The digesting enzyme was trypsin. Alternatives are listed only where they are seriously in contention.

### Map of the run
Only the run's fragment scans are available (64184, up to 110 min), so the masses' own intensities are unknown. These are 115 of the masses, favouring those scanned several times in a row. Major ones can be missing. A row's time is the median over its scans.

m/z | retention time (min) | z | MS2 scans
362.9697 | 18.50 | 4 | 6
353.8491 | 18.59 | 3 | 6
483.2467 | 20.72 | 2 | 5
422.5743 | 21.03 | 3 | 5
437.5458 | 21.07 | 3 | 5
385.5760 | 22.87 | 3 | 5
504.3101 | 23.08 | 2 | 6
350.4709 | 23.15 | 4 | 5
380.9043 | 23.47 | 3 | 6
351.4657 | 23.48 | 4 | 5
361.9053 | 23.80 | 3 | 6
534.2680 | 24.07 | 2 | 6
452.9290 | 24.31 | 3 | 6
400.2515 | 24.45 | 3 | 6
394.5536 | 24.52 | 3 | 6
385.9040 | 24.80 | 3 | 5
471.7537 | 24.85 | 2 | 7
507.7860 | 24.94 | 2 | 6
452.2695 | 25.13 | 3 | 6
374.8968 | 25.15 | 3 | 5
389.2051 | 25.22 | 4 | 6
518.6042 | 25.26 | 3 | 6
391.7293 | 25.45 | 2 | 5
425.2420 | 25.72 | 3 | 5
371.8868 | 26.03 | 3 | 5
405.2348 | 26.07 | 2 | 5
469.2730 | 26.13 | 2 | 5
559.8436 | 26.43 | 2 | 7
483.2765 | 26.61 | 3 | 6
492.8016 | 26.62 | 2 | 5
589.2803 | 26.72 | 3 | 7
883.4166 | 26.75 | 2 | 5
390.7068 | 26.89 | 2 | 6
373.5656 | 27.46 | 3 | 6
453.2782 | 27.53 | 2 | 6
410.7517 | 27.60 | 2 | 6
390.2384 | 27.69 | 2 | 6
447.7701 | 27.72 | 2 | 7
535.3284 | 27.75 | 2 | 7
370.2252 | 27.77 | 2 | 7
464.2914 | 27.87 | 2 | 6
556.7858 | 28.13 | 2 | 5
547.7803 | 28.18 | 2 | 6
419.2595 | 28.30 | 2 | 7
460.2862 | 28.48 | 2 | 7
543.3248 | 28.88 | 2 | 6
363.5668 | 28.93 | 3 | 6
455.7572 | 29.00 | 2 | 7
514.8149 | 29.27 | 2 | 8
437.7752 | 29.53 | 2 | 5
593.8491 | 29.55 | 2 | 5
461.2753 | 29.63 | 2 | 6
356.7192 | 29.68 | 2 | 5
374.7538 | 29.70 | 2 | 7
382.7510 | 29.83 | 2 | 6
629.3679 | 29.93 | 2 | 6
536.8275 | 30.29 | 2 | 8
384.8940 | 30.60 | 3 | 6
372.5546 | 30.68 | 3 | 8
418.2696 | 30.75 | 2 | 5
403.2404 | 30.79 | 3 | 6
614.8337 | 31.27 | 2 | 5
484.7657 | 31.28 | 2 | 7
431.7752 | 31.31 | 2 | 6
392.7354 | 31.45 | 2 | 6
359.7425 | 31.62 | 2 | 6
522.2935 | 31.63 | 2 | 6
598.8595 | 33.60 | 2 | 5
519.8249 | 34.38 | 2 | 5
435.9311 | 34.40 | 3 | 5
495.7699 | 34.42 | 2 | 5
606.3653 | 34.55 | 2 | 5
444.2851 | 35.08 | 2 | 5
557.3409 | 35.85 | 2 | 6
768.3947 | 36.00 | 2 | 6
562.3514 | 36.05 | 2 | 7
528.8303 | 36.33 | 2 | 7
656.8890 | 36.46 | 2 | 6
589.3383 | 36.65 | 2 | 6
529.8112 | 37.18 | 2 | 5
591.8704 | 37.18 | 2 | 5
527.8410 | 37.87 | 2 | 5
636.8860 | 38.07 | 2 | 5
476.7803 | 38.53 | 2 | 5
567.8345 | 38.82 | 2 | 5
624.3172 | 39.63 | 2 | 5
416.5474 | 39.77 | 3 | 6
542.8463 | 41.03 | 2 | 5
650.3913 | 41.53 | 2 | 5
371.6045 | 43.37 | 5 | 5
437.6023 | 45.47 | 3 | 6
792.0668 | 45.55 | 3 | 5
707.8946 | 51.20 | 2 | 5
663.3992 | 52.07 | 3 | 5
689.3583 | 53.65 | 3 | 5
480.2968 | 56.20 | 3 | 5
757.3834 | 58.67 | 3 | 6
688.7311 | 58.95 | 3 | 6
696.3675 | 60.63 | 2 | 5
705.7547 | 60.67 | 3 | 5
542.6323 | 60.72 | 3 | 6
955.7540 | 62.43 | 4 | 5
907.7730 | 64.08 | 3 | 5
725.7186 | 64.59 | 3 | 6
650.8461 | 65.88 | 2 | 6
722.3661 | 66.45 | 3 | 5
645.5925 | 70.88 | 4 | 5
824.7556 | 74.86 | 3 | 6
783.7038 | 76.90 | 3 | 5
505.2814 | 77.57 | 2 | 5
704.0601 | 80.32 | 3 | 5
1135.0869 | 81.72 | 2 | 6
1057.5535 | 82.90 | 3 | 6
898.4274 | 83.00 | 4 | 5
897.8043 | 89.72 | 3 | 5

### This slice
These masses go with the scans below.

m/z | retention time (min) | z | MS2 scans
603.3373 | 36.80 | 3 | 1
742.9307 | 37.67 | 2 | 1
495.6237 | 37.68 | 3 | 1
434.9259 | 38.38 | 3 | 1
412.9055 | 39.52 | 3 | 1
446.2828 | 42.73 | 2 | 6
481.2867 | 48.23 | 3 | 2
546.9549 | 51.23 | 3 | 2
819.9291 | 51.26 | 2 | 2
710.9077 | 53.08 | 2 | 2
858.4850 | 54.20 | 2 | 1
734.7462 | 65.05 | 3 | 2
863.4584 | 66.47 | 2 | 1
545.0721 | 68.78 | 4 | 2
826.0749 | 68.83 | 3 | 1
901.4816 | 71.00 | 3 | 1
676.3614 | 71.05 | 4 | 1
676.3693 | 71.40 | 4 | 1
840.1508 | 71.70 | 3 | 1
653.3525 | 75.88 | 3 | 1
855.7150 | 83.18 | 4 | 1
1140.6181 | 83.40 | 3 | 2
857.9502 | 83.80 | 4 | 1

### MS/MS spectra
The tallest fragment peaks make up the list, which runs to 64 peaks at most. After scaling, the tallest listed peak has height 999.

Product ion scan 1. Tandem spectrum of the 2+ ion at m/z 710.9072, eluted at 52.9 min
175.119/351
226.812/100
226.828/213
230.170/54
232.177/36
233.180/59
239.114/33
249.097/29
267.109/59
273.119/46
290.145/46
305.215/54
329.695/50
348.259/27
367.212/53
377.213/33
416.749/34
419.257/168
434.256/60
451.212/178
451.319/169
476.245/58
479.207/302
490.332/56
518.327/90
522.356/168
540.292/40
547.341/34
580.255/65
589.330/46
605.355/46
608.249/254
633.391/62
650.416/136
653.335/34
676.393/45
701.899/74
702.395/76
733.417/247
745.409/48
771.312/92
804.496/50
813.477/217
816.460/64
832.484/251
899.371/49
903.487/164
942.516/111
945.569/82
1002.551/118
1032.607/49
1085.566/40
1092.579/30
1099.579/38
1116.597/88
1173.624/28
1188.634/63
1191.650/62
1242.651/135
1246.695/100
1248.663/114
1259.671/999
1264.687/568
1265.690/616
Ions assigned:
  175.119 y1
  273.119 y2-NH3
  290.145 y2
  305.215 cleaved tag
  419.257 b1
  476.245 y4
  490.332 a2
  518.327 b2
  589.330 y5
  605.355 b3
  676.393 b4
  701.899 precursor-H2O^2+
  702.395 precursor-NH3^2+
  733.417 b5
  816.460 y8
  832.484 b6
  903.487 y9
  945.569 b7
  1002.551 y10
  1032.607 b8
  1246.695 b10
Proposed sequence: (+304.21)-NVSAGVISVDR
Confidence in the match: 99%

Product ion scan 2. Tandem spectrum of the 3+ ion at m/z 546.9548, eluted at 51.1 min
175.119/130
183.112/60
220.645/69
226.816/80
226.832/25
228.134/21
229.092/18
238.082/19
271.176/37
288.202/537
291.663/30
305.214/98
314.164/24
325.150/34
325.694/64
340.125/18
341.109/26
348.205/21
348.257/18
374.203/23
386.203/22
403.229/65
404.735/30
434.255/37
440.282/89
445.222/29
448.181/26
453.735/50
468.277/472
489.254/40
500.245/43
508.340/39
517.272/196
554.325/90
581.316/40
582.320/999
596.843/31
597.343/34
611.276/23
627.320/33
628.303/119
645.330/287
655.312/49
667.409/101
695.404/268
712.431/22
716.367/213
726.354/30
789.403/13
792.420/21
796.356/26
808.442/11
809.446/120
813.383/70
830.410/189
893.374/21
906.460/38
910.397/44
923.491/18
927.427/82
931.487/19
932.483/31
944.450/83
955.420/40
Ions assigned:
  175.119 y1
  228.134 internal NL
  229.092 internal NN
  271.176 y2-NH3
  288.202 y2
  305.214 cleaved tag
  314.164 y5-H2O^2+
  386.203 y3-NH3
  403.229 y3
  440.282 a1
  468.277 b1
  500.245 y4-NH3
  517.272 y4
  554.325 a2
  582.320 b2
  627.320 y5-H2O
  628.303 y5-NH3
  645.330 y5
  667.409 a3
  695.404 b3
  716.367 y6
  792.420 b4-NH3
  809.446 b4
  813.383 y7-NH3
  830.410 y7
  906.460 b5-NH3
  923.491 b5
  927.427 y8-NH3
  944.450 y8
Proposed sequence: (+304.21)-YNLNNAQNDLR
Confidence in the match: 99%

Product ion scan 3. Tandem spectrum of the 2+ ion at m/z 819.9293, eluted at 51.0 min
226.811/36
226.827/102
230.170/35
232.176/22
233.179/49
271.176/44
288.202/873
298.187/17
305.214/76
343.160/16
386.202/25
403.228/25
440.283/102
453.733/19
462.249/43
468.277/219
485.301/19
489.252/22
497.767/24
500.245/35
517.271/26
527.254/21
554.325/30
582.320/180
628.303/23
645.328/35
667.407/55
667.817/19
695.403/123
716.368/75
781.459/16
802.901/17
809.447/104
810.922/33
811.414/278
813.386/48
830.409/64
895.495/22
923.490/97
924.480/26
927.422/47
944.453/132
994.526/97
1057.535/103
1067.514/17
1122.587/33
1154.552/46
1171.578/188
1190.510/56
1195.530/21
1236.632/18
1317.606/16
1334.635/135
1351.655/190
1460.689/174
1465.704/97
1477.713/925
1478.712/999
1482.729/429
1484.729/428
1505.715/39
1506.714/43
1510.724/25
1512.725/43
Same neutral mass as scan 2, in a different charge state and at about the same time. Shared peaks include that scan's b5, y2, y3, y4, y5, y6, y7 and y8.
Ions assigned:
  271.176 y2-NH3
  288.202 y2
  305.214 cleaved tag
  343.160 internal NDL
  386.202 y3-NH3
  403.228 y3
  440.283 a1
  468.277 b1
  500.245 y4-NH3
  517.271 y4
  554.325 a2
  582.320 b2
  628.303 y5-NH3
  645.328 y5
  667.407 a3
  695.403 b3
  716.368 y6
  809.447 b4
  810.922 precursor-H2O^2+
  811.414 precursor-NH3^2+
  813.386 y7-NH3
  830.409 y7
  895.495 a5
  923.490 b5
  927.422 y8-NH3
  944.453 y8
  994.526 b6
  1057.535 y9
  1122.587 b7
  1154.552 y10-NH3
  1171.578 y10
  1236.632 b8
  1334.635 b9-NH3
  1351.655 b9
Proposed sequence: (+304.21)-YNLNNAQNDLR
Confidence in the match: 99%

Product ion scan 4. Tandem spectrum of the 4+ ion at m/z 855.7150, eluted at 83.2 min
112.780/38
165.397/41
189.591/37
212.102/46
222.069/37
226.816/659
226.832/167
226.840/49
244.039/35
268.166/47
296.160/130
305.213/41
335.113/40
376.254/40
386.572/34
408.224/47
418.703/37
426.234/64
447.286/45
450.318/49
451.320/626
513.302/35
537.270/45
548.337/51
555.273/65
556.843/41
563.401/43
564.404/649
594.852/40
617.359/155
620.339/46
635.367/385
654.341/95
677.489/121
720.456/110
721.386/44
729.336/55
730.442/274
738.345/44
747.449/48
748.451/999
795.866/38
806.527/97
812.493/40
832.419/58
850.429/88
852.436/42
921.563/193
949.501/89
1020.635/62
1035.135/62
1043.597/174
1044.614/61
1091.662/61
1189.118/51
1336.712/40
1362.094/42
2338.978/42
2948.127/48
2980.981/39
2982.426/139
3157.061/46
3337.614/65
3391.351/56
Ions assigned:
  212.102 internal PGG
  296.160 internal PPT
  305.213 cleaved tag
  376.254 b1
  426.234 internal PGGLT
  447.286 b2
  451.320 y1
  548.337 b3
  555.273 internal PGGLTE
  564.404 y2
  617.359 b4-H2O
  635.367 b4
  677.489 y3
  720.456 a5
  730.442 b5-H2O
  748.451 b5
  806.527 y4
  921.563 y5
  1020.635 y6
  1043.597 b8
  1091.662 y7
  1189.118 y22^2+
  1336.712 y25^2+
Proposed sequence: (+304.21)-AATSLPPTPGGLTEVGGDGTSSAAVDEILK(+304.21)
Confidence in the match: 90%

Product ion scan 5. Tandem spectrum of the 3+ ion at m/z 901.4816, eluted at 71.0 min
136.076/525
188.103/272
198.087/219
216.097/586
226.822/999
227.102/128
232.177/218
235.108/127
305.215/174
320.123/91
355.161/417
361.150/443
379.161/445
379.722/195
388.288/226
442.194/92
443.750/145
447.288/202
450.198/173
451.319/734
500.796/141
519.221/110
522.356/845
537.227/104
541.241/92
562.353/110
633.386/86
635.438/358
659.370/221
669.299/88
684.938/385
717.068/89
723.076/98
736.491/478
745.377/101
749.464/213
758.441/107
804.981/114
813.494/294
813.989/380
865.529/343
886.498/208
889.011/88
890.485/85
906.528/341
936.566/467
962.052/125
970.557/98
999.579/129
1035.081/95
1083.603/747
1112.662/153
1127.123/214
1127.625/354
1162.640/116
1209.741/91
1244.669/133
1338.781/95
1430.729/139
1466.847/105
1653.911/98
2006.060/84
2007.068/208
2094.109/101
Ions assigned:
  136.076 immonium Y
  188.103 a2
  198.087 b2-H2O
  216.097 b2
  227.102 internal PE
  235.108 internal YA
  305.215 cleaved tag
  355.161 internal PEQ
  361.150 b3-H2O
  379.161 b3
  442.194 internal SPEQ
  450.198 b4
  451.319 y1
  519.221 b5-H2O
  522.356 y2
  537.227 b5
  541.241 internal PEQW
  562.353 internal EK(+304.21)
  633.386 internal EK(+304.21)A
  635.438 y3
  669.299 internal PEQWQ
  684.938 y7^2+
  736.491 y4
  749.464 y8^2+
  804.981 y9-NH3^2+
  813.494 y9^2+
  813.989 y9^2+ isotope
  865.529 y5
  906.528 y10^2+
  936.566 y6
  962.052 y11-NH3^2+
  970.557 y11^2+
  1035.081 y12^2+
  1083.603 y13^2+
  1127.123 y14^2+
  1127.625 y14^2+ isotope
  1162.640 y15^2+
Proposed sequence: NTYASPEQWQEK(+304.21)AETLAK(+304.21)
Confidence in the match: 99%

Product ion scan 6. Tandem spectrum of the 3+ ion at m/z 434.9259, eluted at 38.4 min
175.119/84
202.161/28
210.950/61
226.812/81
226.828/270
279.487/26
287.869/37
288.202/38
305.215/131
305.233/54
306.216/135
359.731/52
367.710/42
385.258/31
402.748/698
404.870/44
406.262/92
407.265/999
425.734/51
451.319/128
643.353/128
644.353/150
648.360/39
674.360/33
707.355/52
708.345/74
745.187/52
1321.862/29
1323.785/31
Ions assigned: -
Proposed sequence: not identified

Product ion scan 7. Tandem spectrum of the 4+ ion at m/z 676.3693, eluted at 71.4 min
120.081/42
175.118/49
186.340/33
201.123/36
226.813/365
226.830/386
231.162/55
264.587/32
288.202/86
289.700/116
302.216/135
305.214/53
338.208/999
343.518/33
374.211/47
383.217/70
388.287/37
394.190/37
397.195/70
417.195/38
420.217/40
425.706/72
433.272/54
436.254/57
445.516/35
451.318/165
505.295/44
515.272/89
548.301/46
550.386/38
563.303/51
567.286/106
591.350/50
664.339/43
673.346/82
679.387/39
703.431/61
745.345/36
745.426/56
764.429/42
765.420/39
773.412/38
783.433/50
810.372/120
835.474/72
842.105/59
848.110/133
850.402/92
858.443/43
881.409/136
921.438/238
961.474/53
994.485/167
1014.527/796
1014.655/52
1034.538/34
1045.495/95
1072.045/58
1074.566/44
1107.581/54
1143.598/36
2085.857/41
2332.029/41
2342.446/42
Ions assigned:
  175.118 y1
  231.162 b1^2+
  288.202 y2
  305.214 cleaved tag
  338.208 b3^2+
  505.295 b11^3+
  664.339 y12-H2O^2+
  673.346 y12^2+
  679.387 b10^2+
  773.412 y7
  961.474 y9
  1014.527 y19^2+
  1072.045 y20^2+
  1074.566 y10
Proposed sequence: (+304.21)-RVN(+0.98)GGLLVQDRDLGMVGAEELR
Confidence in the match: 98%

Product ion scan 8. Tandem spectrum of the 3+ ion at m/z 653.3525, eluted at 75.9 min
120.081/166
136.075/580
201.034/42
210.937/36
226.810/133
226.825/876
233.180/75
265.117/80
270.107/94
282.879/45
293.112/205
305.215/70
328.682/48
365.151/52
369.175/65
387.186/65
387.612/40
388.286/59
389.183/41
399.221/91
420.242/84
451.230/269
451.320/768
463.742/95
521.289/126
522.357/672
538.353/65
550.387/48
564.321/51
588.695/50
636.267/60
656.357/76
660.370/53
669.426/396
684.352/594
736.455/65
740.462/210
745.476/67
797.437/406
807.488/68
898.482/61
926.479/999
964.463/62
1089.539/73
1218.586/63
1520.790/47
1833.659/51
Ions assigned:
  120.081 immonium F
  136.075 immonium Y
  265.117 internal TY
  293.112 internal EY
  305.215 cleaved tag
  420.242 b1
  451.320 y1
  521.289 b2
  522.357 y2
  656.357 a3
  669.426 y3
  684.352 b3
  740.462 y4
  797.437 b4
  898.482 a5
  926.479 b5
  1089.539 b6
  1218.586 b7
  1520.790 y10-H2O
Proposed sequence: (+304.21)-DTYLEYEAFAK(+304.21)
Confidence in the match: 99%

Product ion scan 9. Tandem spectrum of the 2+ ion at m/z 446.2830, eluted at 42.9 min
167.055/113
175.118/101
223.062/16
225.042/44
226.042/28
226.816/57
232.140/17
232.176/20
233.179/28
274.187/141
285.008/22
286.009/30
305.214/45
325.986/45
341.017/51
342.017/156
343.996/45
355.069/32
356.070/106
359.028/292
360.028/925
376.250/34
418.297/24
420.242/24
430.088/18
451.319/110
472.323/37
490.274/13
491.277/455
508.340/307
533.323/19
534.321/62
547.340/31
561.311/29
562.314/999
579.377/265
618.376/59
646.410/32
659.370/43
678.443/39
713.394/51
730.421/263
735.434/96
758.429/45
Ions assigned: -
Proposed sequence: not identified

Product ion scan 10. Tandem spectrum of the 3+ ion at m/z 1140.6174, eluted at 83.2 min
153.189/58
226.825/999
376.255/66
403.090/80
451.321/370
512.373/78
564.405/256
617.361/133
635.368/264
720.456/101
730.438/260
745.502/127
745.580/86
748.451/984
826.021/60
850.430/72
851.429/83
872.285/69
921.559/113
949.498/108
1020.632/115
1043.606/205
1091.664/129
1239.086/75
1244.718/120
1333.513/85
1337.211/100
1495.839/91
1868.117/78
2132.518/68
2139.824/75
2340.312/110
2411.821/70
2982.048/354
Same neutral mass as scan 4, in a different charge state and at about the same time. Recurring here: scan 4's b4, b5, b8, y1, y2, y5, y6 and y7.
Ions assigned:
  376.255 b1
  451.321 y1
  564.405 y2
  617.361 b4-H2O
  635.368 b4
  720.456 a5
  730.438 b5-H2O
  748.451 b5
  921.559 y5
  1020.632 y6
  1043.606 b8
  1091.664 y7
Proposed sequence: (+304.21)-AATSLPPTPGGLTEVGGDGTSSAAVDEILK(+304.21)
Confidence in the match: 90%

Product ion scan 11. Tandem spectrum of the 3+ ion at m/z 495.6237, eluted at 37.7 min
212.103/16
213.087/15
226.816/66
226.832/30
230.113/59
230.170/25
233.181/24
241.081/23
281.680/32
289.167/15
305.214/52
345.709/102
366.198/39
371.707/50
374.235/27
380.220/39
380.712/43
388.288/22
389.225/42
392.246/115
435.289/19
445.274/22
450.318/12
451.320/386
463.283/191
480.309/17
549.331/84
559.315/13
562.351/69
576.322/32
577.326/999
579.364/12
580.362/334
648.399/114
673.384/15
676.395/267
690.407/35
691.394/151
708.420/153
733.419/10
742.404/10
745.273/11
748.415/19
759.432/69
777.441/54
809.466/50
Ions assigned:
  212.103 internal TQ-H2O
  230.113 internal TQ
  281.680 y2-H2O^2+
  305.214 cleaved tag
  345.709 y3-H2O^2+
  392.246 b1
  435.289 a2
  445.274 b2-H2O
  451.320 y1
  463.283 b2
  549.331 a3
  559.315 b3-H2O
  562.351 y2-H2O
  577.326 b3
  580.362 y2
  648.399 a4
  676.395 b4
  690.407 y3-H2O
  691.394 y3-NH3
  708.420 y3
  759.432 b5-H2O
  777.441 b5
  809.466 y4
Proposed sequence: (+304.21)-SANVTQEK(+304.21)
Confidence in the match: 99%

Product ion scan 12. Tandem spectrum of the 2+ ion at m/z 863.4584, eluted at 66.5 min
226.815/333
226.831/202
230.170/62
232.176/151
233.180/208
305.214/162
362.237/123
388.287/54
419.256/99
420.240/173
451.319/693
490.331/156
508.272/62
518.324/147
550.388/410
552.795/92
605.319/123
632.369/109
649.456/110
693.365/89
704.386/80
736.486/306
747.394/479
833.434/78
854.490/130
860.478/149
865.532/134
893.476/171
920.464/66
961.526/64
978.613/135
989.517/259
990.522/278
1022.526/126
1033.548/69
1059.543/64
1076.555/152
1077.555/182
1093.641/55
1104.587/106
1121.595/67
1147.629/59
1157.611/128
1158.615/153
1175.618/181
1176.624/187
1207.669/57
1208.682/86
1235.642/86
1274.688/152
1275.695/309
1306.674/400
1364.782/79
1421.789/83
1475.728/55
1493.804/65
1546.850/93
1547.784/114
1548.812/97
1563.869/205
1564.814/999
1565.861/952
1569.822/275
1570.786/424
Ions assigned:
  305.214 cleaved tag
  420.240 b1
  552.795 y11-NH3^2+
  605.319 b3
  693.365 y7
  704.386 b4
  833.434 b5
  893.476 y9
  920.464 b6
  1022.526 y10
  1033.548 b7
  1104.587 b8
  1121.595 y11
  1235.642 y12
  1306.674 y13
Proposed sequence: (+304.21)-DANVESLAFATGAR
Confidence in the match: 90%
Another precursor seems to contribute: (+304.21)-GGVNDLESVVK(+304.21) (2+), giving b2 419.256, y1 451.319, b3 518.324, y2 550.388, b4 632.369, y3 649.456, y4 736.486, b5 747.394, b6 860.478, y5 865.532, y6 978.613, b7 989.517, b8 1076.555, y7 1093.641, b9 1175.618, b10 1274.688

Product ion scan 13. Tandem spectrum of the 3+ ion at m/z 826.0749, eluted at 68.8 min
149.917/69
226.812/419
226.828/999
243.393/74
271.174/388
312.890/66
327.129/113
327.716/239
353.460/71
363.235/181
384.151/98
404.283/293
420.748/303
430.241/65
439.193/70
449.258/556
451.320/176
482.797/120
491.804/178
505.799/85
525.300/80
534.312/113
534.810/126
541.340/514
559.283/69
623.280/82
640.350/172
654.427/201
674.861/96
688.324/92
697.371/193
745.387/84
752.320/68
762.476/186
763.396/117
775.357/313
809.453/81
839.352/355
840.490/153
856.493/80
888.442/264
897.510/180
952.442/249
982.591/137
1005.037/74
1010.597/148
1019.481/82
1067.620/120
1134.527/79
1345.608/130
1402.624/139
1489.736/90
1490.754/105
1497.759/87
Ions assigned:
  271.174 b2^2+
  327.129 internal PDN
  327.716 b3^2+
  363.235 b4^2+
  384.151 internal GPDN
  404.283 b1
  420.748 b5^2+
  430.241 y4-CH4SO
  449.258 b6^2+
  505.799 b7^2+
  525.300 b8-H2O^2+
  534.312 b8^2+
  534.810 b8^2+ isotope
  541.340 b2
  559.283 y5-CH4SO
  623.280 y5
  640.350 b10^2+
  654.427 b3
  688.324 y6-CH4SO
  697.371 b11^2+
  752.320 y6
  775.357 y7-CH4SO
  839.352 y7
  840.490 b5
  888.442 y8-CH4SO
  897.510 b6
  952.442 y8
  1010.597 b7
  1019.481 y9-CH4SO
  1067.620 b8
  1345.608 y12-CH4SO
  1402.624 y13-CH4SO
Proposed sequence: (+304.21)-VHLADGLGPDNMLSEEAM(+15.99)TR
Confidence in the match: 99%

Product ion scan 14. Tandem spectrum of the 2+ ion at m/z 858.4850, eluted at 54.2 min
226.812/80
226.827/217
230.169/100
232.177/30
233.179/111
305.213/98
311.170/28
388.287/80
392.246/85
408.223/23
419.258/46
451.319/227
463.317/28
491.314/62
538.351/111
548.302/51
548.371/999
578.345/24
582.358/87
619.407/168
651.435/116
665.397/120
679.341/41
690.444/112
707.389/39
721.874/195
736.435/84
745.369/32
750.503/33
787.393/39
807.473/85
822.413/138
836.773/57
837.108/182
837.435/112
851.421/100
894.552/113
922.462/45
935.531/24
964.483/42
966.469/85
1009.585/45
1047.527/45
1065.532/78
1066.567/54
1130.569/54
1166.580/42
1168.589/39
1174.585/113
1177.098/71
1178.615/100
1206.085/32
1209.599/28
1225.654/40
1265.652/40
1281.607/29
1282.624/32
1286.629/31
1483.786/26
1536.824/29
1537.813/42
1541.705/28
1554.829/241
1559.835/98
Ions assigned:
  305.213 cleaved tag
  392.246 b1
  451.319 y1
  463.317 a2
  491.314 b2
  538.351 y2
  578.345 b3
  651.435 y3
  707.389 b4
  750.503 y4
  822.413 b5
  894.552 y6
  966.469 b7
  1009.585 y7
  1047.527 b8-H2O
  1065.532 b8
  1178.615 b9
  1225.654 y9
  1265.652 b10
Proposed sequence: (+304.21)-SVSEDGSVLSK(+304.21)
Confidence in the match: 99%

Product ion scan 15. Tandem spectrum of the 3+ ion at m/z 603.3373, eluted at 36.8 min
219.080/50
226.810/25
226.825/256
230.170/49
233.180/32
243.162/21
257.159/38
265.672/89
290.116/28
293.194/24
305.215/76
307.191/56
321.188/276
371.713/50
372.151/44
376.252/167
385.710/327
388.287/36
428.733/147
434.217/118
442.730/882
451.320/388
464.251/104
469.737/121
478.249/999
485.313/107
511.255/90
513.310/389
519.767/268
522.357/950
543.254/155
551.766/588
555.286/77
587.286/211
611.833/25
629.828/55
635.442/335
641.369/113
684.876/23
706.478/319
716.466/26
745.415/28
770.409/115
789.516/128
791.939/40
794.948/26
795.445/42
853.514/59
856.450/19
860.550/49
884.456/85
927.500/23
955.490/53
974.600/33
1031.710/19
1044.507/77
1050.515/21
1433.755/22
Ions assigned:
  219.080 internal AM(+15.99)
  257.159 b2^2+
  290.116 internal AM(+15.99)A
  305.215 cleaved tag
  321.188 b3^2+
  372.151 internal QEN
  376.252 b1
  385.710 b4^2+
  434.217 b5-NH3^2+
  442.730 b5^2+
  451.320 y1
  469.737 b6-NH3^2+
  478.249 b6^2+
  485.313 a2
  513.310 b2
  522.357 y2
  543.254 b7-NH3^2+
  551.766 b7^2+
  587.286 b8^2+
  635.442 y3
  641.369 b3
  706.478 y4
  770.409 b4
  789.516 y5-CH4SO
  853.514 y5
  860.550 y6-CH4SO
  884.456 b5
  927.500 a6
  955.490 b6
  974.600 y7-CH4SO
Proposed sequence: (+304.21)-AHQENAM(+15.99)AIAK(+304.21)
Confidence in the match: 99%

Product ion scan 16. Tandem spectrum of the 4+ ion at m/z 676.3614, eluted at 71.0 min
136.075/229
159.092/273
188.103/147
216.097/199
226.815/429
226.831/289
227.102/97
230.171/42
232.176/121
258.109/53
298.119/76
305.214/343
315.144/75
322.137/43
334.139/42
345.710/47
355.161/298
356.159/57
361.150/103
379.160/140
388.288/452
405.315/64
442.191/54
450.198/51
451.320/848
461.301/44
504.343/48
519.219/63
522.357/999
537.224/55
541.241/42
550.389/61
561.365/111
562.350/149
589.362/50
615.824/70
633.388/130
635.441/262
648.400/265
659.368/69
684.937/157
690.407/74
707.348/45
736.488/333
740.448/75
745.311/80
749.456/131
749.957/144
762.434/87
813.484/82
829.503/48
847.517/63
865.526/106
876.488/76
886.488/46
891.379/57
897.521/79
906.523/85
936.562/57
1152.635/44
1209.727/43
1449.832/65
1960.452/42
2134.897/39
Same neutral mass as scan 5, in a different charge state and at about the same time. Shared peaks include scan 5's y3, y4, y5, y6, y7^2+, y8^2+, y9^2+ and y10^2+.
Ions assigned:
  136.075 immonium Y
  159.092 immonium W
  188.103 a2
  216.097 b2
  227.102 internal PE
  258.109 internal EQ
  305.214 cleaved tag
  315.144 internal QW
  322.137 internal YAS
  355.161 internal PEQ
  361.150 b3-H2O
  379.160 b3
  442.191 internal SPEQ
  450.198 b4
  451.320 y1
  504.343 y2-H2O
  519.219 b5-H2O
  522.357 y2
  537.224 b5
  541.241 internal PEQW
  562.350 internal EK(+304.21)
  633.388 internal EK(+304.21)A
  635.441 y3
  684.937 y7^2+
  690.407 internal QEK(+304.21)
  736.488 y4
  740.448 y8-H2O^2+
  745.311 b7-H2O
  749.456 y8^2+
  749.957 y8^2+ isotope
  762.434 internal EK(+304.21)AE
  813.484 y9^2+
  847.517 y5-H2O
  865.526 y5
  876.488 internal WQEK(+304.21)
  891.379 b8
  897.521 y10-H2O^2+
  906.523 y10^2+
  936.562 y6
Proposed sequence: NTYASPEQWQEK(+304.21)AETLAK(+304.21)
Confidence in the match: 99%

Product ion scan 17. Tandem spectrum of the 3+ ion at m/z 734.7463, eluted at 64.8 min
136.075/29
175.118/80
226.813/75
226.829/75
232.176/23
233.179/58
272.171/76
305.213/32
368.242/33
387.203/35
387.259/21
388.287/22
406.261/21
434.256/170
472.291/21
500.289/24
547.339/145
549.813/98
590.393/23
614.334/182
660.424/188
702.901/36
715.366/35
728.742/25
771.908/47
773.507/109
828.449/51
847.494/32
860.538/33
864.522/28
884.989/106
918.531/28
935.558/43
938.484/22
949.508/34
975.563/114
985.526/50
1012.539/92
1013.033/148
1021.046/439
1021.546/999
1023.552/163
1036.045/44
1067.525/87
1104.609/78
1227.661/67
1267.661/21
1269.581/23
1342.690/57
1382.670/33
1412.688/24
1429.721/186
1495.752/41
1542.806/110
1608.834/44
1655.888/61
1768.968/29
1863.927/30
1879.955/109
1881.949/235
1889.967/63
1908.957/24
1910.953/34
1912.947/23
Ions assigned:
  136.075 immonium Y
  175.118 y1
  305.213 cleaved tag
  368.242 y3^2+
  406.261 a1
  434.256 b1
  547.339 b2
  549.813 y6^2+
  590.393 y2-NH3
  614.334 y7^2+
  660.424 b3
  715.366 y9^2+
  728.742 precursor-H2O^3+
  771.908 y10^2+
  773.507 b4
  828.449 y11^2+
  847.494 y4-NH3
  860.538 b5
  864.522 y4
  884.989 y12^2+
  918.531 y5-NH3
  935.558 y5
  975.563 b6
  1104.609 b7
  1227.661 y7
  1267.661 b8
  1342.690 y8
  1412.688 y9-NH3
  1429.721 y9
  1542.806 y10
  1655.888 y11
  1768.968 y12
Proposed sequence: (+304.21)-ELLLSDEYAEQK(+304.21)R
Confidence in the match: 99%

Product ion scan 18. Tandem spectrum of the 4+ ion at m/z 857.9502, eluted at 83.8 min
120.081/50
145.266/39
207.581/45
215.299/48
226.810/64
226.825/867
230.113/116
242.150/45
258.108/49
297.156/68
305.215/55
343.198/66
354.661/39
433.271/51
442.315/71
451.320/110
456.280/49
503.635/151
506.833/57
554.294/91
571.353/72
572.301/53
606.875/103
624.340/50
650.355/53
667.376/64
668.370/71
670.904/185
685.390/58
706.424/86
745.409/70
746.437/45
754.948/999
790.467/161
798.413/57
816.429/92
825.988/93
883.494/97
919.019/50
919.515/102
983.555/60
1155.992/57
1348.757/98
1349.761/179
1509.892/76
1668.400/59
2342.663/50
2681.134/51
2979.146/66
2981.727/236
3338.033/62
Ions assigned:
  120.081 immonium F
  230.113 b2
  242.150 internal GAL
  258.108 internal AAD
  297.156 internal PAQ
  305.215 cleaved tag
  343.198 internal TGAL
  442.315 y2^2+
  451.320 y1
  503.635 y8^3+
  506.833 y3^2+
  554.294 b6-H2O
  571.353 y4^2+
  572.301 b6
  606.875 y5^2+
  667.376 b7-H2O
  670.904 y6^2+
  685.390 b7
  706.424 y7^2+
  746.437 y8-NH3^2+
  754.948 y8^2+
  790.467 y9^2+
  798.413 b8-H2O
  816.429 b8
  825.988 y10^2+
  883.494 y11^2+
  919.019 y12^2+
  919.515 y12^2+ isotope
Proposed sequence: TQTGALIMIFDSADGAADAAPAQAEEK(+304.21)K(+304.21)
Confidence in the match: 99%

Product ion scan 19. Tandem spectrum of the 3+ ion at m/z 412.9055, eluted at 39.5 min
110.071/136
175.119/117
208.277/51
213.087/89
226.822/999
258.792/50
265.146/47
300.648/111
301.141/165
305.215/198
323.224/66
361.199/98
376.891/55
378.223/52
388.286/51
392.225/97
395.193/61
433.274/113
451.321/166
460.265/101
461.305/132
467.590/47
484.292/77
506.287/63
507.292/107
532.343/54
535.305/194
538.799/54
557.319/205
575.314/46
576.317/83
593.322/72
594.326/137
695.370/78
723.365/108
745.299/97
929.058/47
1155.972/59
Ions assigned: -
Proposed sequence: none found

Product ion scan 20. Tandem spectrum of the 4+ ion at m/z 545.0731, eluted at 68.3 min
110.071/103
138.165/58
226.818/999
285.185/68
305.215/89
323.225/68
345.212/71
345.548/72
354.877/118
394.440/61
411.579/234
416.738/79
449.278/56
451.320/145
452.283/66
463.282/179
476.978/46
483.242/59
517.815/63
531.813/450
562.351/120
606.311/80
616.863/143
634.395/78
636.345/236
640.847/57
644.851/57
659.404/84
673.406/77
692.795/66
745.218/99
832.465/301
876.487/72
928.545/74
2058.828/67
Ions assigned:
  305.215 cleaved tag
  411.579 y5^3+
  416.738 b4^2+
  449.278 y6^3+
  451.320 y1
  616.863 y5^2+
  673.406 y6^2+
  832.465 b4
Proposed sequence: (+304.21)-QRNELMK(+304.21)SMK(+304.21)
Confidence in the match: 45%
Lower-ranked matches: another sequence or form, 55%

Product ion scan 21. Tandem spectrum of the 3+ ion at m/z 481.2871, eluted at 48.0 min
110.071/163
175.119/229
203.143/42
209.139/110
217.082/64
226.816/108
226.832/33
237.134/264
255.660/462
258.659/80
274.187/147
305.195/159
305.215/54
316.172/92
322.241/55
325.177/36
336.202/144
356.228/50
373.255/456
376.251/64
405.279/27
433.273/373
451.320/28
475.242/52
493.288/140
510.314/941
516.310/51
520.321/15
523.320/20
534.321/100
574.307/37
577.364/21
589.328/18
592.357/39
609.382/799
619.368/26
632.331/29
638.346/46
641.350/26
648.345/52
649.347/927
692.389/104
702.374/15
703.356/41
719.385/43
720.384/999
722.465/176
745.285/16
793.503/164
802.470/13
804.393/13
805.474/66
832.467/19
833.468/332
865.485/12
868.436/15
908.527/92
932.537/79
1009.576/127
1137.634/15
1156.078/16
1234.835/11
Ions assigned:
  110.071 immonium H
  175.119 y1
  209.139 internal VH-CO
  217.082 internal TD
  237.134 internal VH
  255.660 y4^2+
  274.187 y2
  305.195 y5^2+
  305.215 cleaved tag
  336.202 internal VHV
  356.228 y3-NH3
  373.255 y3
  405.279 a1
  433.273 b1
  493.288 y4-NH3
  510.314 y4
  516.310 b2-H2O
  534.321 b2
  592.357 y5-NH3
  609.382 y5
  649.347 b3
  692.389 a4
  702.374 b4-H2O
  703.356 b4-NH3
  720.384 b4
  722.465 y6
  793.503 y7
  805.474 a5
  833.468 b5
  908.527 y8
  932.537 b6
  1009.576 y9
Proposed sequence: (+304.21)-QTDAIVHVVR
Confidence in the match: 99%

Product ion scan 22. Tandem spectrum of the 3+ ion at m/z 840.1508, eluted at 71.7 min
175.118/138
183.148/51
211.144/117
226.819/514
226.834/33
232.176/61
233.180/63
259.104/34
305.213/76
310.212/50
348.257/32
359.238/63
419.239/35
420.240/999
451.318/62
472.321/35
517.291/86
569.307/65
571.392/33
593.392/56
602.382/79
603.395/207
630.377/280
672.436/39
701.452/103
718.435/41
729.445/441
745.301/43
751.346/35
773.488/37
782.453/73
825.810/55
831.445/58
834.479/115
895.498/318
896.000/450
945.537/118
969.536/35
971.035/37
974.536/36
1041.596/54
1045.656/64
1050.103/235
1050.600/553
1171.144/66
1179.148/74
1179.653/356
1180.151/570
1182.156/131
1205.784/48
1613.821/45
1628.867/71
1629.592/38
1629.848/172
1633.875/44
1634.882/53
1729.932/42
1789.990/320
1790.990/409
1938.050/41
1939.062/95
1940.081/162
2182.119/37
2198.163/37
Ions assigned:
  175.118 y1
  183.148 internal PL-CO
  211.144 internal PL
  305.213 cleaved tag
  310.212 internal PLV
  359.238 y3
  420.240 b1
  472.321 y4
  517.291 b2
  571.392 y5
  602.382 a3
  603.395 y8^2+
  630.377 b3
  672.436 y6
  701.452 a4
  729.445 b4
  773.488 y7
  782.453 y11^2+
  834.479 precursor-NH3^3+
  895.498 y13^2+
  896.000 y13^2+ isotope
  974.536 b12^2+
  1041.596 y16-NH3^2+
  1050.103 y16^2+
  1050.600 y16^2+ isotope
  1205.784 y8
  1789.990 y13
  1790.990 y13 isotope
Proposed sequence: (+304.21)-DPLVPEENDK(+304.21)TTVIALR
Confidence in the match: 99%

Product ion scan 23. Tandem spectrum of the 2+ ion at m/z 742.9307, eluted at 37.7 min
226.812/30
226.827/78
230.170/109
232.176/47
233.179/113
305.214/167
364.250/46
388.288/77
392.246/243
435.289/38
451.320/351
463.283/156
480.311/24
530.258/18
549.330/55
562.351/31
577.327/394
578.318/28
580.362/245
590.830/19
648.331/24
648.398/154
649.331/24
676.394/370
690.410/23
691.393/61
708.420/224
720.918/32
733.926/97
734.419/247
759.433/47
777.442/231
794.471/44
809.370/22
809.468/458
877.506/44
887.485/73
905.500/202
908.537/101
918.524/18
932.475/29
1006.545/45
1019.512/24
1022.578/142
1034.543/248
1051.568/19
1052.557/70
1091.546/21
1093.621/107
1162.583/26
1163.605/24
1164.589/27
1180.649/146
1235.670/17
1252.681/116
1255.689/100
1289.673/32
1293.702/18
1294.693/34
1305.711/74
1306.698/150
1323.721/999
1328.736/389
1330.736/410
The same neutral mass as scan 11, in a different charge state and at about the same time. Shared peaks include scan 11's b2, b3, b4, b5, y1, y2, y3 and y4.
Ions assigned:
  305.214 cleaved tag
  364.250 a1
  392.246 b1
  435.289 a2
  451.320 y1
  463.283 b2
  549.330 a3
  562.351 y2-H2O
  577.327 b3
  580.362 y2
  648.398 a4
  676.394 b4
  690.410 y3-H2O
  691.393 y3-NH3
  708.420 y3
  733.926 precursor-H2O^2+
  734.419 precursor-NH3^2+
  759.433 b5-H2O
  777.442 b5
  809.468 y4
  877.506 a6
  887.485 b6-H2O
  905.500 b6
  908.537 y5
  1006.545 a7
  1022.578 y6
  1034.543 b7
  1093.621 y7
Proposed sequence: (+304.21)-SANVTQEK(+304.21)
Confidence in the match: 99%

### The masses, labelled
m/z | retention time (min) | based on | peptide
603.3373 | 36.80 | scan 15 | (+304.21)-AHQENAM(+15.99)AIAK(+304.21)
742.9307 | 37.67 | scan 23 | (+304.21)-SANVTQEK(+304.21)
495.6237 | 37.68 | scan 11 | (+304.21)-SANVTQEK(+304.21)
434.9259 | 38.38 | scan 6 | unknown
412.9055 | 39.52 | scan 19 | unknown
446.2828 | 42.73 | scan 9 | unknown
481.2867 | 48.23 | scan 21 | (+304.21)-QTDAIVHVVR
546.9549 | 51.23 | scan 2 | (+304.21)-YNLNNAQNDLR
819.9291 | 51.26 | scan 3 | (+304.21)-YNLNNAQNDLR
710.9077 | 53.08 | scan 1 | (+304.21)-NVSAGVISVDR
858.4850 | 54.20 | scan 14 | (+304.21)-SVSEDGSVLSK(+304.21)
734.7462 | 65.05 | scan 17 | (+304.21)-ELLLSDEYAEQK(+304.21)R
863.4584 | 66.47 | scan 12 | (+304.21)-DANVESLAFATGAR
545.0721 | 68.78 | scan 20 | (+304.21)-QRNELMK(+304.21)SMK(+304.21) (only a guess)
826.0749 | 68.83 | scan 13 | (+304.21)-VHLADGLGPDNMLSEEAM(+15.99)TR
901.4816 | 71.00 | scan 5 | NTYASPEQWQEK(+304.21)AETLAK(+304.21)
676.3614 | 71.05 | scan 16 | NTYASPEQWQEK(+304.21)AETLAK(+304.21)
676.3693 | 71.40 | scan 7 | (+304.21)-RVN(+0.98)GGLLVQDRDLGMVGAEELR
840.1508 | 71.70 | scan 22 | (+304.21)-DPLVPEENDK(+304.21)TTVIALR
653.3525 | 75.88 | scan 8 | (+304.21)-DTYLEYEAFAK(+304.21)
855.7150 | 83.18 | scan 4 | (+304.21)-AATSLPPTPGGLTEVGGDGTSSAAVDEILK(+304.21)
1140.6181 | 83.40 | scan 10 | (+304.21)-AATSLPPTPGGLTEVGGDGTSSAAVDEILK(+304.21)
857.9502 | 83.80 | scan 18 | TQTGALIMIFDSADGAADAAPAQAEEK(+304.21)K(+304.21)